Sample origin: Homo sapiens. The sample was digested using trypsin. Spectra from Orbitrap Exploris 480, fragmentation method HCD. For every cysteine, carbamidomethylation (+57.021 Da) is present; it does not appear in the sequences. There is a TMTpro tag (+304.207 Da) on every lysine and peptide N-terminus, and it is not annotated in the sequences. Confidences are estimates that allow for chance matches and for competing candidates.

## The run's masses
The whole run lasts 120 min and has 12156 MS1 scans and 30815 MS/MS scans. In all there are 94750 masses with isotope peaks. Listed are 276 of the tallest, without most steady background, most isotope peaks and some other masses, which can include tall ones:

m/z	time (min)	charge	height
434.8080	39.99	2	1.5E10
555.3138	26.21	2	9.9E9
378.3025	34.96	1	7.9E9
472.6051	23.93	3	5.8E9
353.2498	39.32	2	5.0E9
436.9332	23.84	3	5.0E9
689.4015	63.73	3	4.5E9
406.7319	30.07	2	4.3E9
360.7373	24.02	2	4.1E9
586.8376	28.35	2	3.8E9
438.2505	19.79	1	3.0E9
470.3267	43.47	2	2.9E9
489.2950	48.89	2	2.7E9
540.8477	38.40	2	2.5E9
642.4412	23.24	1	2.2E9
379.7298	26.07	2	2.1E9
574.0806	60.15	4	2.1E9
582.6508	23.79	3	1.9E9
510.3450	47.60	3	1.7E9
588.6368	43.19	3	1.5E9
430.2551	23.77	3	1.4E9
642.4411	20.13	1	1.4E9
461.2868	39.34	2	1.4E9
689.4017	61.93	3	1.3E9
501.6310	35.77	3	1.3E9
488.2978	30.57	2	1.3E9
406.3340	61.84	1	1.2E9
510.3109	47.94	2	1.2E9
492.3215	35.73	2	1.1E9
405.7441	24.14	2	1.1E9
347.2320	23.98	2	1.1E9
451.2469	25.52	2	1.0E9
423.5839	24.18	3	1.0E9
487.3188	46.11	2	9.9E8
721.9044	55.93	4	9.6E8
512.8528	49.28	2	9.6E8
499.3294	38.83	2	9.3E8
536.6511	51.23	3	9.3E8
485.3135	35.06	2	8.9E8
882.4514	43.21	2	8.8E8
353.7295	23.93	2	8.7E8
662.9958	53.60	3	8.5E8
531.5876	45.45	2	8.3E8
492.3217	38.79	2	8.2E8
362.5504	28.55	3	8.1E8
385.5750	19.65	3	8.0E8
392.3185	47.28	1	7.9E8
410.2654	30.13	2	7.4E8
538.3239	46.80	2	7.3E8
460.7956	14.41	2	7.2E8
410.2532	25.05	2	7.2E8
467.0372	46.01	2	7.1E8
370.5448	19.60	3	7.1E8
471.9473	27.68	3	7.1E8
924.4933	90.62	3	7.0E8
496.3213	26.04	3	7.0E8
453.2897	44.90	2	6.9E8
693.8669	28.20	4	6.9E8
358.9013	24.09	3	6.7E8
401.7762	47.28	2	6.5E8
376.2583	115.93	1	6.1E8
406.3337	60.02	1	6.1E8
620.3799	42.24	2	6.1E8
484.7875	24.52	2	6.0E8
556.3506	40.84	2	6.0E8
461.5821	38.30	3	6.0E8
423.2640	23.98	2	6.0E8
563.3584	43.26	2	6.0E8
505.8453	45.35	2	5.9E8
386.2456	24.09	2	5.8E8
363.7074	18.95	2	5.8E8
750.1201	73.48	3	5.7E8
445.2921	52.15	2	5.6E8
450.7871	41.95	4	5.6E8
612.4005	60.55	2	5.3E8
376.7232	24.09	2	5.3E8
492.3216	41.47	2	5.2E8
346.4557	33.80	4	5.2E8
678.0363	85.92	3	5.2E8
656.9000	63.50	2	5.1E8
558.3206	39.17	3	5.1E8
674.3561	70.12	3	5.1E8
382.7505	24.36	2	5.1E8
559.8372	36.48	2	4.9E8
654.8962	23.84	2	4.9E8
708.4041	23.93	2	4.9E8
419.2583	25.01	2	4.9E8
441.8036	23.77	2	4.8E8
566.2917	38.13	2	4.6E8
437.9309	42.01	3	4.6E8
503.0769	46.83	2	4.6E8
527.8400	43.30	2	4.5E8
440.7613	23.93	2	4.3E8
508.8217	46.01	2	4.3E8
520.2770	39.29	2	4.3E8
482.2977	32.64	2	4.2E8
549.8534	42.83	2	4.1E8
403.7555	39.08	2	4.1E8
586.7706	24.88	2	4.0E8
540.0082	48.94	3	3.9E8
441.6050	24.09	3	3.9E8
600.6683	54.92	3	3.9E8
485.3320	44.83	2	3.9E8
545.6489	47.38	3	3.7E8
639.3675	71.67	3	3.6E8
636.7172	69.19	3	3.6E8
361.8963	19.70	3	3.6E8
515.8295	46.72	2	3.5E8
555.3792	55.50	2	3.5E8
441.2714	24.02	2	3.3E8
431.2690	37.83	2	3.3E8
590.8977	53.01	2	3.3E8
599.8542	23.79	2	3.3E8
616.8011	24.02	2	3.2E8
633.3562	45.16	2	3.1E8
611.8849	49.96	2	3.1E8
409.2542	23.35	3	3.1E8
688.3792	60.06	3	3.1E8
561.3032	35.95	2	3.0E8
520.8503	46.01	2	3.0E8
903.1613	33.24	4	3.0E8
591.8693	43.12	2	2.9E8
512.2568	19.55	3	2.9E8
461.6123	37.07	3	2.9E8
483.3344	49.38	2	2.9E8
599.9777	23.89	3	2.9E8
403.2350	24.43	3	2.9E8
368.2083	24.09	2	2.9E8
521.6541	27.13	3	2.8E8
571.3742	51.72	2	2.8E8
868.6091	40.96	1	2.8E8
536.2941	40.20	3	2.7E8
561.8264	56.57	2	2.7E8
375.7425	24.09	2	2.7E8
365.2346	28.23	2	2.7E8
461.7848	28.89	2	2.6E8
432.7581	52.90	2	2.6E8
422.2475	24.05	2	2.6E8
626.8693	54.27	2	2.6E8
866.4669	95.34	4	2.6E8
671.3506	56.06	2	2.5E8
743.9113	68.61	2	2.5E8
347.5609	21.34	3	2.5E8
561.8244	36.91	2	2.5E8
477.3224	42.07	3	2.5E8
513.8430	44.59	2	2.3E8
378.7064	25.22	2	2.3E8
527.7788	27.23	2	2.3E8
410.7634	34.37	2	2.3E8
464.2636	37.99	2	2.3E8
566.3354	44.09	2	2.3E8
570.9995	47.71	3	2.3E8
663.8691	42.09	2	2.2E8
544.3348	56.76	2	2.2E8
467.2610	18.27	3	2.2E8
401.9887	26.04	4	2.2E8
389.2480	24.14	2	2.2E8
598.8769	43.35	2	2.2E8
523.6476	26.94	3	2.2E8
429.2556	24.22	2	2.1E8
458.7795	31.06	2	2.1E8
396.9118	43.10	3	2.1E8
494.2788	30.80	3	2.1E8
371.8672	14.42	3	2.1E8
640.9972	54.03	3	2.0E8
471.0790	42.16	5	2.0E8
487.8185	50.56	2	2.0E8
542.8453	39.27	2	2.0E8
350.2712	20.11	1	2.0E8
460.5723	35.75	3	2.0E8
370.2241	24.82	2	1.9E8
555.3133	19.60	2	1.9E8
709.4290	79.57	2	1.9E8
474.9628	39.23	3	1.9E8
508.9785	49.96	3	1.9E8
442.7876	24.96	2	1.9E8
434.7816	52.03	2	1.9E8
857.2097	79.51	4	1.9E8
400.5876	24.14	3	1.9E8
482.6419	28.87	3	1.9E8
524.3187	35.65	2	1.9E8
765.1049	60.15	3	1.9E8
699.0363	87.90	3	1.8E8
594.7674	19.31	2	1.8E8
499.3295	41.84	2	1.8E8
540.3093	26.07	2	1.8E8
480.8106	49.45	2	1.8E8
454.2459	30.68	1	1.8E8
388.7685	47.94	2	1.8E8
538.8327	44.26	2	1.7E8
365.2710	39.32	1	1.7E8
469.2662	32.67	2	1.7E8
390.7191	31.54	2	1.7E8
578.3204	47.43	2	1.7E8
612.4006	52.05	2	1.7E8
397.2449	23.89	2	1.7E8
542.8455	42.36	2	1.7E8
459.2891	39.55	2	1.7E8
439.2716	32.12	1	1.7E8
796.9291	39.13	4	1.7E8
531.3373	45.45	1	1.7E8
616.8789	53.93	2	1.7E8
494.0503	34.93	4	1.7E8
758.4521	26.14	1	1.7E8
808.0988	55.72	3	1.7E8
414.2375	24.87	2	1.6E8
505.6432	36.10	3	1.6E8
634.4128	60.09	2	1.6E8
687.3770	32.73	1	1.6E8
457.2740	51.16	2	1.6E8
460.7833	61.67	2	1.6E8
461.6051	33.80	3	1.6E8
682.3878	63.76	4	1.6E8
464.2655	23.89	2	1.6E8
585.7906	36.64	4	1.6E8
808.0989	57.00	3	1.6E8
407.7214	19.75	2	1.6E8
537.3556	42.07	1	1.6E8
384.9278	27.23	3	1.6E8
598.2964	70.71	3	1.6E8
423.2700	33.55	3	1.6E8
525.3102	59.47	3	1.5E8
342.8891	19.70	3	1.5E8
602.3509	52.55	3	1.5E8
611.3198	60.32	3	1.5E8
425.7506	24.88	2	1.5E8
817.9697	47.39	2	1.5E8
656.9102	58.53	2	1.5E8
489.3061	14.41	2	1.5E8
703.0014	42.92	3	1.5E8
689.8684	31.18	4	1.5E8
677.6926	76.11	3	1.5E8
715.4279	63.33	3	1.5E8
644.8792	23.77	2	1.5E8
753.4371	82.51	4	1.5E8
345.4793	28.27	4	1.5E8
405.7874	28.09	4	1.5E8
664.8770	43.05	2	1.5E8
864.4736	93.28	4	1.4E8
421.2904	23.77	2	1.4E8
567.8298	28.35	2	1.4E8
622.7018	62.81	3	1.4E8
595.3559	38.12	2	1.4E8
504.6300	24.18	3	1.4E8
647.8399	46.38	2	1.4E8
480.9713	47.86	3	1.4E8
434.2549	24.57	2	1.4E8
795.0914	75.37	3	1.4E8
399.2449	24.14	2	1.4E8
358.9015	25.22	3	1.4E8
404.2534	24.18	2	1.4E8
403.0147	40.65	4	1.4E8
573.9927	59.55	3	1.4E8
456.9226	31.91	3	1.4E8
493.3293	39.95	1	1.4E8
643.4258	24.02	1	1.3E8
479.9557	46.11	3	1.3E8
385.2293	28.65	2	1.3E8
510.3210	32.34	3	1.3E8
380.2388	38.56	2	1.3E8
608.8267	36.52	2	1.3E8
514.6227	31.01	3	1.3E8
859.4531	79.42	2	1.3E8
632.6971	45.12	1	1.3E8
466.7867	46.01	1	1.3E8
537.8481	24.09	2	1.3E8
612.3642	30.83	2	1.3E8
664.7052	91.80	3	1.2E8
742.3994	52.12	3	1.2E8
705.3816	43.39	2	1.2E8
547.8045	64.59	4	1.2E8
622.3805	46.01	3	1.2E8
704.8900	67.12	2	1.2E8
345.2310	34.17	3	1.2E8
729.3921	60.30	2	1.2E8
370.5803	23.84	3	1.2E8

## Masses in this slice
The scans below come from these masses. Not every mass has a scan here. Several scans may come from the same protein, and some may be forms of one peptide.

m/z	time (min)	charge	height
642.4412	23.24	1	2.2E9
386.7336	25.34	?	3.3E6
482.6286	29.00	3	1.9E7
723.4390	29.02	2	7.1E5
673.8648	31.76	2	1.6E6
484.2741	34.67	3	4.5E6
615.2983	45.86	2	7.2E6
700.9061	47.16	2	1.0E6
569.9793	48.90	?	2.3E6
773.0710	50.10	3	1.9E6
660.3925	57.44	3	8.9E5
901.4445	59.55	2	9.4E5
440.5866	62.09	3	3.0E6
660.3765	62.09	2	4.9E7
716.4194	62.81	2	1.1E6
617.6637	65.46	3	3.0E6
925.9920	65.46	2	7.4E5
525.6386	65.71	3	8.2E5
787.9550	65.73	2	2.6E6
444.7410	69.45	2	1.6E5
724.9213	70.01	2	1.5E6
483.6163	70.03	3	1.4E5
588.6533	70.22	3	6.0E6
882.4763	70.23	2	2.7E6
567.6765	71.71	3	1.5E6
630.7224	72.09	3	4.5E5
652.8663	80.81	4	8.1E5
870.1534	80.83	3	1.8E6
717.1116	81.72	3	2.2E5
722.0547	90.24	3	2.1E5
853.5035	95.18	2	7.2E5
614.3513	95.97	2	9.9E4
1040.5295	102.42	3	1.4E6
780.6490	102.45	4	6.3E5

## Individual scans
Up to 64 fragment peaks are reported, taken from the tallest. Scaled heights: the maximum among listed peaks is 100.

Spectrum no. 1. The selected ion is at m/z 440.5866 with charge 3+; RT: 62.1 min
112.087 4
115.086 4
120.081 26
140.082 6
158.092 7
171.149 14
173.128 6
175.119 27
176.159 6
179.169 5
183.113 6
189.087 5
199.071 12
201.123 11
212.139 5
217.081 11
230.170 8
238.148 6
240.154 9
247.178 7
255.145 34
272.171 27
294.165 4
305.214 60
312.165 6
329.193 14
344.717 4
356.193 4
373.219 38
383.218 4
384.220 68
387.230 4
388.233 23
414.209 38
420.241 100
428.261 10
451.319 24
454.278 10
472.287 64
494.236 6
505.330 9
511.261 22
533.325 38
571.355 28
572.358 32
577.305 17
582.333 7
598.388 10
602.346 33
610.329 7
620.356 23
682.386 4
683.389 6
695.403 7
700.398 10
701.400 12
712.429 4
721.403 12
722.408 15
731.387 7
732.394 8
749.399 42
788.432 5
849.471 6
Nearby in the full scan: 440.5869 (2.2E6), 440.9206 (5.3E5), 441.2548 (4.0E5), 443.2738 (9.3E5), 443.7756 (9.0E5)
Assignment: DISEVVTPR
Confidence in the match: very high
Source protein: Complement factor B (CFB, P00751)
Peak labels:
ion	m/z
immonium R-17	112.09
y(1)-17	158.09
internal-IS-28	173.13
y(1)	175.12
internal-IS-18	183.11
internal-SE-28	189.09
internal-SE-18	199.07
internal-IS	201.12
internal-SE	217.08
y(2)-17	255.15
y(2)	272.17
tag ion	305.21
y(3)-17	356.19
y(3)	373.22
b(1)	420.24
y(4)-18	454.28
y(4)	472.29
a(2)	505.33
b(2)	533.33
y(5)	571.36
b(3)-18	602.35
b(3)	620.36
y(6)-18	682.39
y(6)	700.40
a(4)	721.40
b(4)-18	731.39
b(4)	749.40

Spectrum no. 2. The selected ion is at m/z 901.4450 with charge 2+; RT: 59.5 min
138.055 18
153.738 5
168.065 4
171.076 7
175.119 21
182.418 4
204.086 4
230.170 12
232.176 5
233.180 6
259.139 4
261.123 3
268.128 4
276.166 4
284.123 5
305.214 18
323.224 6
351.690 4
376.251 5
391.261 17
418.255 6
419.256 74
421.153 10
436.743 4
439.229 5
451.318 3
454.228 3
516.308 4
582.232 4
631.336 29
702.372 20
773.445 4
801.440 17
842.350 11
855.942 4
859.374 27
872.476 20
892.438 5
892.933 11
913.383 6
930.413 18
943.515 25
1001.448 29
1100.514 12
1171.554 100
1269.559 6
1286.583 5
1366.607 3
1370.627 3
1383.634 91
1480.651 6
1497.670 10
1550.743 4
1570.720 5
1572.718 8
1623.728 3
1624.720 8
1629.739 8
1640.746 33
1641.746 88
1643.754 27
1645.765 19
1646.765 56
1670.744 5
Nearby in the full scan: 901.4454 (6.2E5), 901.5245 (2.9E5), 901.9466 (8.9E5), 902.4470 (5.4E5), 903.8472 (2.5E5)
Assignment: NPDAVAAPYCYTR
Confidence in the match: very high
Source protein: Apolipoprotein(a) (LPA, P08519)
Peak labels:
ion	m/z
y(1)	175.12
y(2)-17	259.14
internal-PY	261.12
y(2)	276.17
internal-PDA	284.12
tag ion	305.21
a(1)	391.26
b(1)	419.26
internal-PYC	421.15
y(3)	439.23
internal-PDAVA	454.23
b(2)	516.31
y(4)-17	582.23
b(3)	631.34
b(4)	702.37
a(5)	773.45
b(5)	801.44
y(6)-17	842.35
y(6)	859.37
b(6)	872.48
prec-18(2+)	892.44
prec-17(2+)	892.93
y(7)-17	913.38
y(7)	930.41
b(7)	943.52
y(8)	1001.45
y(9)	1100.51
y(10)	1171.55
y(11)-17	1269.56
y(11)	1286.58
y(12)-17	1366.61
y(12)	1383.63

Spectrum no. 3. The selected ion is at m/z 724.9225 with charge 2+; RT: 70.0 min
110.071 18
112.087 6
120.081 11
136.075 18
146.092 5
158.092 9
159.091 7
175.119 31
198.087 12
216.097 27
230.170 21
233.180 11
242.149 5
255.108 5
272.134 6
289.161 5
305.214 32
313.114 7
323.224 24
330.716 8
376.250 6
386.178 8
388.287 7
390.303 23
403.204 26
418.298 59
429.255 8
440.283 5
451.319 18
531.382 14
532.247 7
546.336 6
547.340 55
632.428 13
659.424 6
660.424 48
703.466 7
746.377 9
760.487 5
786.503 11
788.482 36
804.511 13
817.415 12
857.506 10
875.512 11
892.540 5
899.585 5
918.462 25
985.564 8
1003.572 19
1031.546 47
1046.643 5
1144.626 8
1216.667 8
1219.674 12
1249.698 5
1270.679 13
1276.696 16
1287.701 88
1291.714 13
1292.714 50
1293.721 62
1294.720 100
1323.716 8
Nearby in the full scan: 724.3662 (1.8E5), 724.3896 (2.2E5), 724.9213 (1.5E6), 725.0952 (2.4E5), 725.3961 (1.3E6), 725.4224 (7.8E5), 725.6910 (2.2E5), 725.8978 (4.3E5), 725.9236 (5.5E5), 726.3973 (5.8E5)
Assignment: ILTATIENNR
Confidence in the match: very high
Source protein: Keratin, type I cytoskeletal 13 (KRT13, P13646) (or a close relative), a common contaminant
Peak labels:
ion	m/z
immonium R-17	112.09
y(1)-17	158.09
y(1)	175.12
y(2)-17	272.13
y(2)	289.16
tag ion	305.21
y(3)-17	386.18
a(1)	390.30
y(3)	403.20
b(1)	418.30
b(2)	531.38
y(4)	532.25
b(3)	632.43
b(4)	703.47
y(6)	746.38
b(5)-18	786.50
b(5)	804.51
y(7)	817.42
b(6)-18	899.59
y(8)	918.46
y(9)	1031.55
b(7)	1046.64

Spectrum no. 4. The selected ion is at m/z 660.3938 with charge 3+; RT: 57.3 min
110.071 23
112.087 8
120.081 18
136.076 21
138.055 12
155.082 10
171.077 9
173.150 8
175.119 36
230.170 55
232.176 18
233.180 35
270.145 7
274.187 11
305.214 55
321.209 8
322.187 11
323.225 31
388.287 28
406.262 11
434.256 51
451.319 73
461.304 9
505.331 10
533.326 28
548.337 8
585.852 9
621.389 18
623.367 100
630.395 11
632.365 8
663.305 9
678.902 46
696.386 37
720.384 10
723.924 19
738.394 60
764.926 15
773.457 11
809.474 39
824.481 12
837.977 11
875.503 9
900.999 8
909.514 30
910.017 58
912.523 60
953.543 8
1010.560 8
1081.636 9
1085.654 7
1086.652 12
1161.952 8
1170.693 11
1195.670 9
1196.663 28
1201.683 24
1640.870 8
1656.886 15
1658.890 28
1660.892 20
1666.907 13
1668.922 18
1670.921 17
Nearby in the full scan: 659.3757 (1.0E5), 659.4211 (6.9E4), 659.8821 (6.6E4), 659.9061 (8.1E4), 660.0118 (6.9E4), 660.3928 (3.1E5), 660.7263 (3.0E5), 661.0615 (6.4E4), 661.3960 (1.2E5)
Assignment: EVYIKN[Deamidated]GDK
Confidence in the match: very high
Source protein: Complement factor B (CFB, P00751)
Peak labels:
ion	m/z
immonium Y	136.08
tag ion	305.21
a(1)	406.26
b(1)	434.26
y(1)	451.32
a(2)	505.33
b(2)	533.33
y(2)-18	548.34
y(5)(2+)	585.85
b(5)(2+)	621.39
y(3)	623.37
b(6)(2+)	678.90
b(3)	696.39
y(4)-18	720.38
y(7)(2+)	723.92
y(4)	738.39
b(8)(2+)	764.93
y(8)(2+)	773.46
b(4)	809.47
internal-YIKN[Deamidated]	824.48
y(5)	1170.69

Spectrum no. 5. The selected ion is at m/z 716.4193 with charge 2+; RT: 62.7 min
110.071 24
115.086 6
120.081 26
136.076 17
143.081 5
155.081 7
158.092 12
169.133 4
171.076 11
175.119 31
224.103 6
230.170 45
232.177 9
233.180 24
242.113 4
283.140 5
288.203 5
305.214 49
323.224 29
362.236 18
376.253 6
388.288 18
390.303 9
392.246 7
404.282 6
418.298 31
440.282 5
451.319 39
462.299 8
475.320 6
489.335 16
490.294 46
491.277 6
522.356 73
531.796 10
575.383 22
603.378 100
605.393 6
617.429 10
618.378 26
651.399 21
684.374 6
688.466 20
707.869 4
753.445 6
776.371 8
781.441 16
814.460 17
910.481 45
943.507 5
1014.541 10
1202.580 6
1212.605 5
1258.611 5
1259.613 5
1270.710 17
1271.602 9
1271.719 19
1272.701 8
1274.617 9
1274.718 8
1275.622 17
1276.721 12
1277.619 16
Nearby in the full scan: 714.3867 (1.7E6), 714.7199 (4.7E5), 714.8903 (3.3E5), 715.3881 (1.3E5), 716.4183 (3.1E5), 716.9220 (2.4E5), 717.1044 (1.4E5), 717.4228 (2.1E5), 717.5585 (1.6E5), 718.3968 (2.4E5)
Assignment: AIEYEAK
Confidence in the match: low
Competing matches: AIEEYAK (very low)
Peak labels, taking the likeliest candidate:
ion	m/z
immonium Y	136.08
tag ion	305.21
b(1)	376.25
y(1)	451.32
b(2)	489.34
y(2)	522.36
b(3)	618.38
y(3)	651.40
a(4)	753.45
b(4)	781.44
y(4)	814.46
b(5)	910.48
y(5)	943.51

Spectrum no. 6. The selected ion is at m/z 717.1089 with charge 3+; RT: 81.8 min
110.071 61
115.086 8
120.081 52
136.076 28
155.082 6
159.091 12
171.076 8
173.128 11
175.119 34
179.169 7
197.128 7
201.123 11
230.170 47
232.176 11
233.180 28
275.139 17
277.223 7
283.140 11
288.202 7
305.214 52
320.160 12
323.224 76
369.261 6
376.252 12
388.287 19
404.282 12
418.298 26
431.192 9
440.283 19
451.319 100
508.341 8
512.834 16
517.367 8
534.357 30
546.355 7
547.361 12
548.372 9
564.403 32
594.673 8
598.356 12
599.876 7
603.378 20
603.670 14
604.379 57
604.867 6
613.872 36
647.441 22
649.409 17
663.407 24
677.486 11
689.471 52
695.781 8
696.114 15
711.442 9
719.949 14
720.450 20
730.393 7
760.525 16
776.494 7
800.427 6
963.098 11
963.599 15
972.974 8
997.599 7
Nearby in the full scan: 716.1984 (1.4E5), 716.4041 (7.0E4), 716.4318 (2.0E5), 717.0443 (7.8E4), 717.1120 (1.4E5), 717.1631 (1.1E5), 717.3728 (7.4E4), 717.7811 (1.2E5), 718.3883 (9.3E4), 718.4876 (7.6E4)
Assignment: unknown

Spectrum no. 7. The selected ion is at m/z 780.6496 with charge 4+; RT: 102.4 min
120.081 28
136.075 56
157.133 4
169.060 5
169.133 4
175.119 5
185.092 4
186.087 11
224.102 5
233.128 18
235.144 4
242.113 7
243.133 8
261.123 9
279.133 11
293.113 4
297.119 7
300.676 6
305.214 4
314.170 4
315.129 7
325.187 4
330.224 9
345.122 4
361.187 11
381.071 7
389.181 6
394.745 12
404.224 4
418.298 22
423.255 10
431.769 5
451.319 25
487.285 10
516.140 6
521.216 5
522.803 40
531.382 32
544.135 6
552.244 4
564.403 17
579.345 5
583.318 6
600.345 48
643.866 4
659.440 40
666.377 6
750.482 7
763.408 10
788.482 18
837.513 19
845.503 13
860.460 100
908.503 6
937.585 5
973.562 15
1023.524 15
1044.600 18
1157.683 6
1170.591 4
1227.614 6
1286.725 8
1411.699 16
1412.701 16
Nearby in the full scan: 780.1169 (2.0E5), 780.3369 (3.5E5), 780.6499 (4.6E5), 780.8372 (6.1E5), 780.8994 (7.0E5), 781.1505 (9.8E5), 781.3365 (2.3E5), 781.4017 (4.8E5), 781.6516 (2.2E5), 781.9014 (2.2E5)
Assignment: LLQEGQALEYVCPSGFYPYPVQTR
Confidence in the match: very high
Source protein: Complement factor B (CFB, P00751)
Peak labels:
ion	m/z
immonium F	120.08
immonium Y	136.08
y(1)	175.12
internal-PS	185.09
internal-GQ	186.09
internal-PSG-18	224.10
internal-YP-28	233.13
internal-PSG	242.11
internal-LE	243.13
internal-YP	261.12
internal-EY	293.11
internal-QEG-18	297.12
y(5)(2+)	300.68
tag ion	305.21
internal-ALE	314.17
internal-QEG	315.13
internal-PVQ	325.19
internal-CPS	345.12
internal-PSGF	389.18
y(3)	404.22
b(1)	418.30
b(2)	531.38
internal-PSGFY	552.24
y(5)-17	583.32
y(5)	600.35
b(3)	659.44
y(6)	763.41
b(4)	788.48
b(5)	845.50
y(7)	860.46
b(6)	973.56
y(8)	1023.52
b(7)	1044.60
b(8)	1157.68
y(9)	1170.59
y(10)	1227.61
b(9)	1286.73
y(12)	1411.70
y(12) iso1	1412.70

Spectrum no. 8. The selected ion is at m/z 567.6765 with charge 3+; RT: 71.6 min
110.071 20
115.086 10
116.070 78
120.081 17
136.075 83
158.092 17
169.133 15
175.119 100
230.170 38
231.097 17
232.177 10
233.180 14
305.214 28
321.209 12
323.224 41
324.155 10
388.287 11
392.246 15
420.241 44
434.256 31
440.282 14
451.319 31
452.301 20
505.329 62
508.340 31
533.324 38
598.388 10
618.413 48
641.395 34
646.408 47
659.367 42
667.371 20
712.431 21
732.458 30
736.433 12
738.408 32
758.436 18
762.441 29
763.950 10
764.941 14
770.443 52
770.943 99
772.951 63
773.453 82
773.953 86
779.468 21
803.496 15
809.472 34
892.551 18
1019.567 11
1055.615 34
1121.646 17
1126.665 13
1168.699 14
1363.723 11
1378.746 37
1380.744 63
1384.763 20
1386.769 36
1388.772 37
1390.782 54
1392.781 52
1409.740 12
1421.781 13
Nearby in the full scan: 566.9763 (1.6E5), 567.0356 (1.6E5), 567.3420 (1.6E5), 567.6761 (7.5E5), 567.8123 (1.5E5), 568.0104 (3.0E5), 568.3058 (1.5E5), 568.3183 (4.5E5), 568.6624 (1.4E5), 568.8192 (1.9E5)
Assignment: DLLYIGKDR
Confidence in the match: very high
Source protein: Complement factor B (CFB, P00751)
Peak labels:
ion	m/z
immonium Y	136.08
y(1)-17	158.09
y(1)	175.12
tag ion	305.21
a(1)	392.25
b(1)	420.24
a(2)	505.33
b(2)	533.32
a(3)	618.41
y(8)(2+)	641.40
b(3)	646.41
y(4)-17	762.44
b(8)(2+)	763.95
y(4)	779.47
b(4)	809.47
y(5)	892.55
y(6)	1055.62
y(7)	1168.70

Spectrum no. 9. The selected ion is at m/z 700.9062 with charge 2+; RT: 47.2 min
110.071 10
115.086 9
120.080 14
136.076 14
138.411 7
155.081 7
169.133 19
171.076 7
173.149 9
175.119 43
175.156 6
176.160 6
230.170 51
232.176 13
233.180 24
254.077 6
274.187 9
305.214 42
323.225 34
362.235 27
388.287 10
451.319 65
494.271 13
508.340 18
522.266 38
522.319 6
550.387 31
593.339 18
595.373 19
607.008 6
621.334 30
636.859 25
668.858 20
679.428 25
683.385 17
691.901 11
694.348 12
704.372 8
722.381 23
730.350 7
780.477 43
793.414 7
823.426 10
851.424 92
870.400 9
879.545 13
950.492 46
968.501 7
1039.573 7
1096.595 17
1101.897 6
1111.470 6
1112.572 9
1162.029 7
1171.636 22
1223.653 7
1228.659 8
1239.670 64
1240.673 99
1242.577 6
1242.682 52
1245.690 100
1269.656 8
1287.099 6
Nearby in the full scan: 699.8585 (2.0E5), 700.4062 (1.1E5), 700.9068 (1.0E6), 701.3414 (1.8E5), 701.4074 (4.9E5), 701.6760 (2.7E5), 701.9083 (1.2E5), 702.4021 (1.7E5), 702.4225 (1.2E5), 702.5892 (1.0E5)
Assignment: GCVTEVK
Confidence in the match: very high
Source protein: Cathepsin S (CTSS, P25774)
Peak labels:
ion	m/z
tag ion	305.21
b(1)	362.24
y(1)	451.32
a(2)	494.27
b(2)	522.27
y(2)	550.39
a(3)	593.34
b(3)	621.33
y(3)	679.43
prec-18(2+)	691.90
b(4)-18	704.37
b(4)	722.38
y(4)	780.48
a(5)	823.43
b(5)	851.42
y(5)	879.55
b(6)	950.49
y(6)	1039.57

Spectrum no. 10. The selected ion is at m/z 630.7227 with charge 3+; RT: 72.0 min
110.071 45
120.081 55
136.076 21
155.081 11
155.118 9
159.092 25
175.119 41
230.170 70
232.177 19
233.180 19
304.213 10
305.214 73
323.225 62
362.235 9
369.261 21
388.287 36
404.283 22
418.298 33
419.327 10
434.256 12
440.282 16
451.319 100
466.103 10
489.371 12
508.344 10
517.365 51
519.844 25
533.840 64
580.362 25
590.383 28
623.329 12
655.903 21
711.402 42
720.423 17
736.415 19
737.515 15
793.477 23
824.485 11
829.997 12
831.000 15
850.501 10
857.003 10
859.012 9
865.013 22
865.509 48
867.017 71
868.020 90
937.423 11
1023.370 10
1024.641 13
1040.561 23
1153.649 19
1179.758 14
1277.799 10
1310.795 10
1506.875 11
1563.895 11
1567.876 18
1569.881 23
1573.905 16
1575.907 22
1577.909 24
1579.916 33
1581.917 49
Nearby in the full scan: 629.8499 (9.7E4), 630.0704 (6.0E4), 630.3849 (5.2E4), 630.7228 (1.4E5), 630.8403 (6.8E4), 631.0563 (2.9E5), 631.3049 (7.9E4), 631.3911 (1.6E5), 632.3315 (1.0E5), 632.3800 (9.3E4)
Assignment: KLSEIMEK
Confidence in the match: very high
Source protein: Adenylate kinase isoenzyme 1 (AK1, P00568)
Peak labels:
ion	m/z
tag ion	305.21
b(1)(2+)	369.26
y(1)	451.32
b(4)(2+)	533.84
y(2)	580.36
b(5)(2+)	590.38
b(6)(2+)	655.90
y(3)	711.40
b(7)(2+)	720.42
b(1)	737.52
y(4)	824.49
y(6)	1040.56
y(7)	1153.65
b(5)	1179.76
b(6)	1310.80

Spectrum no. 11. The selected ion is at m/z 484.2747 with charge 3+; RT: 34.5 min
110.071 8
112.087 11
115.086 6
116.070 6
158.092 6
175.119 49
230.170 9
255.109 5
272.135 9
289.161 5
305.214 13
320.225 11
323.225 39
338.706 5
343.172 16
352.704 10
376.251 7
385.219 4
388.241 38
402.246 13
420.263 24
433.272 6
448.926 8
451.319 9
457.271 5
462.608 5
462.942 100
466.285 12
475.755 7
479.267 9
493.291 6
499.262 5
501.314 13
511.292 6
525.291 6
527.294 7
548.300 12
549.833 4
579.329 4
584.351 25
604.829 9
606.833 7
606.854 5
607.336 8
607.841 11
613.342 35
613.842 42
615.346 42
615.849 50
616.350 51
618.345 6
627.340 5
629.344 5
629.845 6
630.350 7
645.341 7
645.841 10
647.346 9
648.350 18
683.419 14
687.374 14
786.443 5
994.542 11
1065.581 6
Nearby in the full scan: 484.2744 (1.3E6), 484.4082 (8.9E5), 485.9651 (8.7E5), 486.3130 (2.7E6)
Assignment: AGDRVM[Oxidation]VLNR
Confidence in the match: very high
Source protein: Synaptic vesicle membrane protein VAT-1 homolog (VAT1, Q99536)
Peak labels:
ion	m/z
immonium R-17	112.09
y(1)-17	158.09
y(1)	175.12
y(2)-17	272.14
y(2)	289.16
tag ion	305.21
b(4)(2+)	352.70
b(1)	376.25
y(3)-17	385.22
y(3)	402.25
b(2)	433.27
prec-64(3+)	462.94
b(6)(2+)	475.76
y(4)	501.31
b(7)(2+)	525.29
b(3)	548.30
y(5)-64	584.35
b(9)-18(2+)	629.85
b(9)-18(2+) iso1	630.35
y(5)	648.35
y(6)-64	683.42
b(4)-17	687.37
b(5)-17	786.44

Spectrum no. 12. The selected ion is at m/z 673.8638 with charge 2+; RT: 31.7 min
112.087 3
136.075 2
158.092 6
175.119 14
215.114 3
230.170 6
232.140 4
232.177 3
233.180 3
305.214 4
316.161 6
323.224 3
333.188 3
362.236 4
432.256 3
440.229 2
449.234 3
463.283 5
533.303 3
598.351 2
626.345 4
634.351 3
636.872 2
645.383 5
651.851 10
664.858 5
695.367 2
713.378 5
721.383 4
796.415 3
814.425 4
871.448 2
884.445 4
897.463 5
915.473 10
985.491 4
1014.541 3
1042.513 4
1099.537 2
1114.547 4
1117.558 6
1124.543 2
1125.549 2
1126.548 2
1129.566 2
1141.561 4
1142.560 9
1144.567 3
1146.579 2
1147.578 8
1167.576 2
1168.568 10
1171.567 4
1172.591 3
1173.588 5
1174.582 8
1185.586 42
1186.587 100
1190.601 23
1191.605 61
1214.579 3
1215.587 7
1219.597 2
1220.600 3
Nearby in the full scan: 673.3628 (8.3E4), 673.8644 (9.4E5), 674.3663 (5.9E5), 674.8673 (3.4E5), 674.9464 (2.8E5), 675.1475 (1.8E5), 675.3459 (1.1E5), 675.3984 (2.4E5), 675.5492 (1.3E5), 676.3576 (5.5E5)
Assignment: GTYSTTVTGR
Confidence in the match: very high
Source protein: Apolipoprotein(a) (LPA, P08519)
Peak labels:
ion	m/z
immonium R-17	112.09
immonium Y	136.08
y(1)-17	158.09
y(1)	175.12
y(2)-17	215.11
y(2)	232.14
tag ion	305.21
y(3)-17	316.16
y(3)	333.19
b(1)	362.24
y(4)	432.26
b(2)	463.28
y(5)	533.30
a(3)	598.35
b(3)	626.35
y(6)	634.35
prec-18(2+)	664.86
b(4)-18	695.37
b(4)	713.38
y(7)	721.38
b(5)-18	796.42
b(5)	814.43
y(8)	884.45
b(6)-18	897.46
b(6)	915.47
y(9)	985.49
b(7)	1014.54

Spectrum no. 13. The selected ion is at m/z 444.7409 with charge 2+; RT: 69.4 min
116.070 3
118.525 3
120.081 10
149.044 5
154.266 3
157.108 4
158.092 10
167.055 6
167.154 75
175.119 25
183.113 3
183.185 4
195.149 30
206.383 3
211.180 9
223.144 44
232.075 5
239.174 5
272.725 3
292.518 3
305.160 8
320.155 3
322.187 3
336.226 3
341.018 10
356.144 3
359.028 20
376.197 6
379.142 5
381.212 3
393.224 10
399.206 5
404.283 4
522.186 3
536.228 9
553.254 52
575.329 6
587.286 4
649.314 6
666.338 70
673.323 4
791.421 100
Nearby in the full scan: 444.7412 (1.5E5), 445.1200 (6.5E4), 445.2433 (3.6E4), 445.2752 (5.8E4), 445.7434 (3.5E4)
Assignment: no reliable match

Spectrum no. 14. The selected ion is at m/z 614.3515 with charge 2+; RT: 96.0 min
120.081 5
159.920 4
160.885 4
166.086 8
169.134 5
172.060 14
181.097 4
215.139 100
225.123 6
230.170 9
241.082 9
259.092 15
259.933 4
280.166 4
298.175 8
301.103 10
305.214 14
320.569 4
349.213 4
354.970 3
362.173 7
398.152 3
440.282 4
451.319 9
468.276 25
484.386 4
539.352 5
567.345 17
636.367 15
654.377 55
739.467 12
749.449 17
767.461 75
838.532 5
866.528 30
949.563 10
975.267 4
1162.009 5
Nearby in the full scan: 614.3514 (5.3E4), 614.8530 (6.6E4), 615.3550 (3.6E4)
Assignment: YVSLVM[Oxidation]PV
Confidence in the match: very high
Source protein: Sushi repeat-containing protein SRPX (SRPX, P78539)
Peak labels:
ion	m/z
y(2)	215.14
y(3)-64	298.18
tag ion	305.21
y(3)	362.17
a(1)	440.28
b(1)	468.28
a(2)	539.35
b(2)	567.35
b(3)-18	636.37
b(3)	654.38
a(4)	739.47
b(4)-18	749.45
b(4)	767.46
a(5)	838.53
b(5)	866.53
b(6)-64	949.56

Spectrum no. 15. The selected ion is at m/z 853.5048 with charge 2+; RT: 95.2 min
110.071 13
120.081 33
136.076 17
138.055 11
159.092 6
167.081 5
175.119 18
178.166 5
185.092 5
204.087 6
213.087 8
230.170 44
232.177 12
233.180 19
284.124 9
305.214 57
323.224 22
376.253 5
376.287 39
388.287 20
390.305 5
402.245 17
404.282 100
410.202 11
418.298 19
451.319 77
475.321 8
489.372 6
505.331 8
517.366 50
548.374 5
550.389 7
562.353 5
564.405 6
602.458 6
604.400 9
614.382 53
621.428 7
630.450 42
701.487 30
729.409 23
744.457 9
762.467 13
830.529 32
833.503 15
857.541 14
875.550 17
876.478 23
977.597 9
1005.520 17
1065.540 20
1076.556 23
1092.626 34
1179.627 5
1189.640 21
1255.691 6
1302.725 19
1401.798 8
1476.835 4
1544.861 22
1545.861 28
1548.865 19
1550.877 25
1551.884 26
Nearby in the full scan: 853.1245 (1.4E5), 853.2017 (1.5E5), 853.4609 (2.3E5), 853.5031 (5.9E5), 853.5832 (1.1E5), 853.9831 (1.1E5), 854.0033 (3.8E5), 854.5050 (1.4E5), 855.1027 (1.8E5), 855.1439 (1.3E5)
Assignment: VILAEFDYK
Confidence in the match: very high
Source protein: Sulfide:quinone oxidoreductase, mitochondrial (SQOR, Q9Y6N5)
Peak labels:
ion	m/z
immonium F	120.08
immonium Y	136.08
tag ion	305.21
a(1)	376.29
b(1)	404.28
y(1)	451.32
a(2)	489.37
b(2)	517.37
a(3)	602.46
y(2)	614.38
b(3)	630.45
b(4)	701.49
y(3)	729.41
b(5)	830.53
y(4)	876.48
b(6)	977.60
y(5)	1005.52
y(6)	1076.56
b(7)	1092.63
y(7)	1189.64
b(8)	1255.69
y(8)	1302.73

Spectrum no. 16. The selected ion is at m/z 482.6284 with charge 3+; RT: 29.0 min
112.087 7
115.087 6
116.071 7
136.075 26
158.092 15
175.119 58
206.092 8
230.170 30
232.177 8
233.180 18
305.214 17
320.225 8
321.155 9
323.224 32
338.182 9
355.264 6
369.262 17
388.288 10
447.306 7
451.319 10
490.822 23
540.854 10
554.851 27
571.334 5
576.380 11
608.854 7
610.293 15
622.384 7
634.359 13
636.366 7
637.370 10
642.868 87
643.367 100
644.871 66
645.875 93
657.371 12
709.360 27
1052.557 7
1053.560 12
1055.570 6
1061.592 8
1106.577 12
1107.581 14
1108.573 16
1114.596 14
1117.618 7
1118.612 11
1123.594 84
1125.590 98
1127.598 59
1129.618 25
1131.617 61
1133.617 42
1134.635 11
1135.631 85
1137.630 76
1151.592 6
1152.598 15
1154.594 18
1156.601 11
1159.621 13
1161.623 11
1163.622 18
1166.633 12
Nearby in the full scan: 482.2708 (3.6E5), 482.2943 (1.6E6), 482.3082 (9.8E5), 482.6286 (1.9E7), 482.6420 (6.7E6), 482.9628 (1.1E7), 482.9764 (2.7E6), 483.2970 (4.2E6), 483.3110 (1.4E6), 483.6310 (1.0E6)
Assignment: KVGSQYR
Confidence in the match: high
Source protein: Complement factor B (CFB, P00751)
Peak labels:
ion	m/z
immonium R-17	112.09
immonium Y	136.08
y(1)-17	158.09
y(1)	175.12
tag ion	305.21
y(2)-17	321.16
y(2)	338.18
b(1)(2+)	369.26
b(3)(2+)	447.31
b(4)(2+)	490.82
b(5)(2+)	554.85
y(5)	610.29
y(6)	709.36

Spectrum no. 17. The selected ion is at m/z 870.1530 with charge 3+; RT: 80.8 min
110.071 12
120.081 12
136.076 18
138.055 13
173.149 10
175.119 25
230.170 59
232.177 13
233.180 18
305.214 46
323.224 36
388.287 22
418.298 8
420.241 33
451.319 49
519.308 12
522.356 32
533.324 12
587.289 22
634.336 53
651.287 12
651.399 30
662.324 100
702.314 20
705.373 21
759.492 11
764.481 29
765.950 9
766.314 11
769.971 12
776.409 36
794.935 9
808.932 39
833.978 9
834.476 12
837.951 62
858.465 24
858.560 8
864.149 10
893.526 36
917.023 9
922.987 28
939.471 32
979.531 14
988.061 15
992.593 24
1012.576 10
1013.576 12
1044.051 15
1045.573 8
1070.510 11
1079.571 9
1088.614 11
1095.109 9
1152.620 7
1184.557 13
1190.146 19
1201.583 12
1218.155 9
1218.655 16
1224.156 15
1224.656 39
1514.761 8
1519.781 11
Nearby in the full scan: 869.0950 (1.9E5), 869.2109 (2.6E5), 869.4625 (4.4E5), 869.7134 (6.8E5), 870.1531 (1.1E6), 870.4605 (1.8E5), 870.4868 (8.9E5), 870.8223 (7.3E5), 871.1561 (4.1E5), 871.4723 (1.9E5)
Assignment: DVDAAYMNKVELEAK
Confidence in the match: very high
Source protein: Keratin, type II cytoskeletal 5 (KRT5, P13647) (or a close relative), a common contaminant
Peak labels:
ion	m/z
immonium Y	136.08
tag ion	305.21
b(1)	420.24
y(1)	451.32
b(2)	519.31
y(2)	522.36
b(3)	634.34
y(3)	651.40
b(4)	705.37
y(4)	764.48
y(8)(2+)	769.97
b(5)	776.41
b(9)(2+)	808.93
b(10)(2+)	858.47
prec-18(3+)	864.15
y(5)	893.53
y(10)(2+)	917.02
b(11)(2+)	922.99
b(6)	939.47
b(12)(2+)	979.53
y(12)(2+)	988.06
y(6)	992.59
b(13)(2+)	1044.05
y(13)(2+)	1045.57
b(7)	1070.51
b(14)(2+)	1079.57
y(14)(2+)	1095.11
b(8)	1184.56

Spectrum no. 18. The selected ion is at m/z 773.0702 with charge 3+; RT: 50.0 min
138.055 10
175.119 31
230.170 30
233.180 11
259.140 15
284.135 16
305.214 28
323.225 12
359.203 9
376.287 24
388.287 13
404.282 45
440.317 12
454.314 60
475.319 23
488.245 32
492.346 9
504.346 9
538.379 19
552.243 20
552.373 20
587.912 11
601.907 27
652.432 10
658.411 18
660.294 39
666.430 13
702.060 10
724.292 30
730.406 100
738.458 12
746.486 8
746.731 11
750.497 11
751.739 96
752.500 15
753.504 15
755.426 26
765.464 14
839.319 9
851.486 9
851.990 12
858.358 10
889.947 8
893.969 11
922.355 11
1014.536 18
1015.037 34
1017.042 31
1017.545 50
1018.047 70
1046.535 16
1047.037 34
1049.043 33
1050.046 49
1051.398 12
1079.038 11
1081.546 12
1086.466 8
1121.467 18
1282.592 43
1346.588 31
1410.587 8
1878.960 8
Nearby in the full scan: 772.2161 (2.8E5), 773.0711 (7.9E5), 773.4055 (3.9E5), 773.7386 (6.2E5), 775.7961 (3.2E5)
Assignment: VAKPVVEM[Oxidation]DGDEM[Oxidation]TR
Confidence in the match: very high
Source protein: Isocitrate dehydrogenase [NADP], mitochondrial (IDH2, P48735)
Peak labels:
ion	m/z
y(1)	175.12
y(2)-17	259.14
tag ion	305.21
y(3)-64	359.20
a(1)	376.29
b(1)	404.28
b(3)(2+)	454.31
b(2)	475.32
y(4)-64	488.25
y(4)	552.24
b(5)(2+)	552.37
b(6)(2+)	601.91
y(6)-64	660.29
b(7)(2+)	666.43
y(6)	724.29
prec-64(3+)	751.74
y(7)	839.32
y(8)-64	922.36
y(9)-64	1051.40
y(12)-64	1346.59
y(12)	1410.59

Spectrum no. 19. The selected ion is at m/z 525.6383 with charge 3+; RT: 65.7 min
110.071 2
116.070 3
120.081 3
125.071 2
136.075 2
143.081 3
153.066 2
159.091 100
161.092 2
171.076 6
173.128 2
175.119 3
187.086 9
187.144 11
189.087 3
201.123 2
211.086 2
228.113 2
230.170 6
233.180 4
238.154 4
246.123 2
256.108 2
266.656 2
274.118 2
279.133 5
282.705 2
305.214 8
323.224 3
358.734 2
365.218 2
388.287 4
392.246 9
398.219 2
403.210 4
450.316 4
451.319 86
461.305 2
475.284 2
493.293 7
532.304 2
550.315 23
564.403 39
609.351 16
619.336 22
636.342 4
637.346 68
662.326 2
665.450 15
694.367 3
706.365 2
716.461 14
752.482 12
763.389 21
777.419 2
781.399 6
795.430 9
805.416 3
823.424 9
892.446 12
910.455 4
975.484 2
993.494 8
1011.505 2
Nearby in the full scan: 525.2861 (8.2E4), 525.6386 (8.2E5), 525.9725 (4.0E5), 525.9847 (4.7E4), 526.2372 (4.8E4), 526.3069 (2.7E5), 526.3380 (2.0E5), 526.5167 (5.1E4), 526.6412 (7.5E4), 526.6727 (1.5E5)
Assignment: STGSWSTLK
Confidence in the match: very high
Source protein: Complement factor B (CFB, P00751)
Peak labels:
ion	m/z
immonium W	159.09
internal-ST-28	161.09
internal-ST-18	171.08
internal-ST	189.09
internal-SW-28	246.12
internal-SW-18	256.11
internal-SW	274.12
y(2)(2+)	282.71
tag ion	305.21
b(1)	392.25
y(1)	451.32
b(2)-18	475.28
b(2)	493.29
b(3)-18	532.30
b(3)	550.32
y(2)	564.40
a(4)	609.35
b(4)-18	619.34
b(4)	637.35
y(3)	665.45
y(4)	752.48
a(5)	795.43
b(5)-18	805.42
b(5)	823.42
b(6)-18	892.45
b(6)	910.46
b(7)-18	993.49
b(7)	1011.51

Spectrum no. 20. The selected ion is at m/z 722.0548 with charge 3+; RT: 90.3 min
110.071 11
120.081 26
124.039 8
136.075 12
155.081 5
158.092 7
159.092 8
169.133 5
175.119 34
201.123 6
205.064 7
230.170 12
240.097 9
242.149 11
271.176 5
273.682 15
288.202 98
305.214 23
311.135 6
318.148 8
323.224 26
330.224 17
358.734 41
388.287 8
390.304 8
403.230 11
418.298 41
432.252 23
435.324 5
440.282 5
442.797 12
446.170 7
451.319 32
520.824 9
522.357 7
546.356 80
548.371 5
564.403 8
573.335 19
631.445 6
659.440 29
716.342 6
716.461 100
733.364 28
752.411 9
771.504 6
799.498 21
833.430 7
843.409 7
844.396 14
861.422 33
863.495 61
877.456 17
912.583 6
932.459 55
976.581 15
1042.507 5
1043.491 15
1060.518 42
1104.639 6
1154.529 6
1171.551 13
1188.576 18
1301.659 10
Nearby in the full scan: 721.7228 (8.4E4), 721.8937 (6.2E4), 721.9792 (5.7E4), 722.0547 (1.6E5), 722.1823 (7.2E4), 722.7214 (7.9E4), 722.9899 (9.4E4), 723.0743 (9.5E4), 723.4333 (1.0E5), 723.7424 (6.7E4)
Assignment: LQLGM[Oxidation]LQQAQCGLDLR
Confidence in the match: very high
Source protein: Sushi repeat-containing protein SRPX (SRPX, P78539)
Peak labels:
ion	m/z
y(1)-17	158.09
y(1)	175.12
internal-GM[Oxidation]	205.06
internal-QL	242.15
y(2)-17	271.18
y(2)	288.20
tag ion	305.21
internal-LGM[Oxidation]	318.15
a(1)	390.30
y(3)	403.23
b(1)	418.30
internal-CGLD	446.17
b(2)	546.36
y(5)	573.34
a(3)	631.45
b(3)	659.44
y(6)-17	716.34
b(4)	716.46
y(6)	733.36
b(5)-64	799.50
y(7)-18	843.41
y(7)-17	844.40
y(7)	861.42
b(5)	863.50
b(6)-64	912.58
y(8)	932.46
b(6)	976.58
y(9)-18	1042.51
y(9)-17	1043.49
y(9)	1060.52
b(7)	1104.64
y(10)-17	1171.55
y(10)	1188.58
y(11)	1301.66

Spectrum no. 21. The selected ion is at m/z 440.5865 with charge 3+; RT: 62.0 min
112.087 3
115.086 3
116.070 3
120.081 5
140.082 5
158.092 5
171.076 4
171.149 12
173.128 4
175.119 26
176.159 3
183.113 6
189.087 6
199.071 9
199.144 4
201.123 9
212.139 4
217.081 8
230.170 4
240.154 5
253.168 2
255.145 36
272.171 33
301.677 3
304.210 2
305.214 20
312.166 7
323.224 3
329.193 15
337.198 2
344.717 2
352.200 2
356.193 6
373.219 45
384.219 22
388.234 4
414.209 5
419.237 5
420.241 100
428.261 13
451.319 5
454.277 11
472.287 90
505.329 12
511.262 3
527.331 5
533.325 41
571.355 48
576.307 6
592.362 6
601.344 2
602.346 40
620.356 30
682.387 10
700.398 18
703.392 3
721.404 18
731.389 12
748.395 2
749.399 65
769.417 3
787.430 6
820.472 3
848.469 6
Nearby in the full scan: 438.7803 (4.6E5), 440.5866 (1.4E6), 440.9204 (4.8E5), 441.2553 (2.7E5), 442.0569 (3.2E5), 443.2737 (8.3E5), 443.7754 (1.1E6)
Same precursor as scan 1 and at about the same time. Recurring here: scan 1's b(3), b(4), y(1), y(2), y(3), y(4), y(5) and y(6).
Assignment: DISEVVTPR
Confidence in the match: very high
Source protein: Complement factor B (CFB, P00751)
Peak labels:
ion	m/z
immonium R-17	112.09
y(1)-17	158.09
internal-VV-28	171.15
internal-IS-28	173.13
y(1)	175.12
internal-IS-18	183.11
internal-SE-28	189.09
internal-SE-18	199.07
internal-VV	199.14
internal-IS	201.12
internal-SE	217.08
y(2)-17	255.15
y(2)	272.17
tag ion	305.21
y(3)-17	356.19
y(3)	373.22
b(1)	420.24
y(4)-18	454.28
y(4)	472.29
a(2)	505.33
b(2)	533.33
y(5)	571.36
a(3)	592.36
b(3)-18	602.35
b(3)	620.36
y(6)-18	682.39
y(6)	700.40
a(4)	721.40
b(4)-18	731.39
b(4)	749.40
y(7)-18	769.42
y(7)	787.43
a(5)	820.47
b(5)	848.47

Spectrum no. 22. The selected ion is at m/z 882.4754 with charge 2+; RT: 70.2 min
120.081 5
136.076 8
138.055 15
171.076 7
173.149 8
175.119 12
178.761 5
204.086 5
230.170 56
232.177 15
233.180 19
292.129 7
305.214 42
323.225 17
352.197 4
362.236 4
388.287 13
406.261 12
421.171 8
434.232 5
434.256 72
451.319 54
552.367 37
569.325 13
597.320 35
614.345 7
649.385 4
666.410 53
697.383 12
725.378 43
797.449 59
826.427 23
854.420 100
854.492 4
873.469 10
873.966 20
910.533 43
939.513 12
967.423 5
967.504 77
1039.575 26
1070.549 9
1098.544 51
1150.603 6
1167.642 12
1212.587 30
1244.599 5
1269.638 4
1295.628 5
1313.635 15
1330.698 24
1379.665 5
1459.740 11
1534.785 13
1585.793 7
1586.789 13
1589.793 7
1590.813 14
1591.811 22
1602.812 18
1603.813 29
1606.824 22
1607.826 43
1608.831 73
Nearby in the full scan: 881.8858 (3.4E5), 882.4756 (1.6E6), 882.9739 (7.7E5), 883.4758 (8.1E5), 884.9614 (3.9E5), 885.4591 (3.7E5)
Assignment: EYQELMNTK
Confidence in the match: very high
Source protein: Keratin, type II cytoskeletal 5 (KRT5, P13647) (or a close relative), a common contaminant
Peak labels:
ion	m/z
immonium Y	136.08
internal-YQ	292.13
tag ion	305.21
a(1)	406.26
internal-YQE	421.17
b(1)	434.26
y(1)	451.32
y(2)	552.37
a(2)	569.33
b(2)	597.32
y(3)-17	649.39
y(3)	666.41
a(3)	697.38
b(3)	725.38
y(4)	797.45
a(4)	826.43
b(4)	854.42
prec-18(2+)	873.47
prec-17(2+)	873.97
y(5)	910.53
a(5)	939.51
b(5)	967.50
y(6)	1039.58
a(6)	1070.55
b(6)	1098.54
y(7)-17	1150.60
y(7)	1167.64
b(7)	1212.59
b(8)-18	1295.63
b(8)	1313.64
y(8)	1330.70

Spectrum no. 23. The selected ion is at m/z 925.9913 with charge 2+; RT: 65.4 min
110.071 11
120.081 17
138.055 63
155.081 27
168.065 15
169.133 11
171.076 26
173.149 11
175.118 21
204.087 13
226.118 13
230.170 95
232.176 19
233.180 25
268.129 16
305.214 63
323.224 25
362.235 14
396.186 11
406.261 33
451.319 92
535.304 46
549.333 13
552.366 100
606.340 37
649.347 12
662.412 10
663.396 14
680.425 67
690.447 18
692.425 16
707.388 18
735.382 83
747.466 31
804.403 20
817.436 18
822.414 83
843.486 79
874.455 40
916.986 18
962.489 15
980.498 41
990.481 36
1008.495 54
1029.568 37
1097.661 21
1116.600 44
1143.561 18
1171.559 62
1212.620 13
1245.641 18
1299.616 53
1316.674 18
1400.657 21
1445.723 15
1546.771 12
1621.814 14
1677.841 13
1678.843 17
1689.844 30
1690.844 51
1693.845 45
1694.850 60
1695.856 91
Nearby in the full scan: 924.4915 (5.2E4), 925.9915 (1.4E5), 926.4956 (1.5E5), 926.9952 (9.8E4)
Assignment: TEAESWYQTK
Confidence in the match: very high
Source protein: Keratin, type II cytoskeletal 5 (KRT5, P13647) (or a close relative), a common contaminant
Peak labels:
ion	m/z
tag ion	305.21
b(1)	406.26
y(1)	451.32
b(2)	535.30
y(2)	552.37
b(3)	606.34
y(3)-18	662.41
y(3)-17	663.40
y(3)	680.43
a(4)	707.39
b(4)	735.38
b(5)-18	804.40
b(5)	822.41
y(4)	843.49
prec-18(2+)	916.99
a(6)	980.50
b(6)-18	990.48
b(6)	1008.50
y(5)	1029.57
y(6)	1116.60
a(7)	1143.56
b(7)	1171.56
y(7)	1245.64
b(8)	1299.62
y(8)	1316.67
b(9)	1400.66
y(9)	1445.72

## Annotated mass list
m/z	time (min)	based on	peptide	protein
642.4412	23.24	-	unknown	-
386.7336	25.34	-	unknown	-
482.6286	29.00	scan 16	KVGSQYR	CFB
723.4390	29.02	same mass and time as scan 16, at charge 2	KVGSQYR	CFB
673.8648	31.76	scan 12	GTYSTTVTGR	LPA
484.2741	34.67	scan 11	AGDRVM[Oxidation]VLNR	VAT1
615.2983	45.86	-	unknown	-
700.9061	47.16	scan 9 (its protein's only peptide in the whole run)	GCVTEVK	CTSS (rests on one peptide)
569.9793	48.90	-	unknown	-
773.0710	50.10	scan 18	VAKPVVEM[Oxidation]DGDEM[Oxidation]TR	IDH2
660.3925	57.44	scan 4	EVYIKN[Deamidated]GDK	CFB
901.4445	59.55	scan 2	NPDAVAAPYCYTR	LPA
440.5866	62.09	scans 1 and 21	DISEVVTPR	CFB
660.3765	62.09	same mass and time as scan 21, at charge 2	DISEVVTPR	CFB
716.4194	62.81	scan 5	AIEYEAK (uncertain)	-
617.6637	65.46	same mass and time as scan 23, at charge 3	TEAESWYQTK	KRT5 (or a close relative), a contaminant
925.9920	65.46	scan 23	TEAESWYQTK	KRT5 (or a close relative), a contaminant
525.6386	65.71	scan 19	STGSWSTLK	CFB
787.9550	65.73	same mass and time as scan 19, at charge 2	STGSWSTLK	CFB
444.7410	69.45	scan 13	unknown	-
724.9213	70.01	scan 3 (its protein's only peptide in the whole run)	ILTATIENNR	KRT13 (or a close relative), a contaminant (rests on one peptide)
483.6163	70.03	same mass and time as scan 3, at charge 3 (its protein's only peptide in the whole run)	ILTATIENNR	KRT13 (or a close relative), a contaminant (rests on one peptide)
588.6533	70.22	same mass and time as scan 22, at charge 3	EYQELMNTK	KRT5 (or a close relative), a contaminant
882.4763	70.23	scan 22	EYQELMNTK	KRT5 (or a close relative), a contaminant
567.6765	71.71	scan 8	DLLYIGKDR	CFB
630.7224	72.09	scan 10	KLSEIMEK	AK1
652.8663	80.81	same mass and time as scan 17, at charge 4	DVDAAYMNKVELEAK	KRT5 (or a close relative), a contaminant
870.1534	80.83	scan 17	DVDAAYMNKVELEAK	KRT5 (or a close relative), a contaminant
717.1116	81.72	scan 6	unknown	-
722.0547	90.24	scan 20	LQLGM[Oxidation]LQQAQCGLDLR	SRPX
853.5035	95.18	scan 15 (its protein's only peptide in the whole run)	VILAEFDYK	SQOR (rests on one peptide)
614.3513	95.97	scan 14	YVSLVM[Oxidation]PV	SRPX
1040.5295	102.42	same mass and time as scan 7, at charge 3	LLQEGQALEYVCPSGFYPYPVQTR	CFB
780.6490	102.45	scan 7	LLQEGQALEYVCPSGFYPYPVQTR	CFB

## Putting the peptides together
- Scans 1, 4, 7, 8, 16, 19 and 21: 6 peptides of Complement factor B (CFB, P00751). These scans cover residues 51-74, 78-86, 176-182, 407-415, 644-652 and 671-679 of its 764 residues.
- Scans 2 and 12: 2 peptides of Apolipoprotein(a) (LPA, P08519). These scans cover residues 38-47 and 79-91 of its 2040 residues.
- Scans 14 and 20: 2 peptides of Sushi repeat-containing protein SRPX (SRPX, P78539). These scans cover residues 357-372 and 429-436 of its 464 residues.
- Scans 17, 22 and 23: 3 peptides of Keratin, type II cytoskeletal 5 (KRT5, P13647), a common contaminant. These scans cover residues 278-292, 355-364 and 452-460 of its 590 residues. 1 of the peptides could also come from a close relative.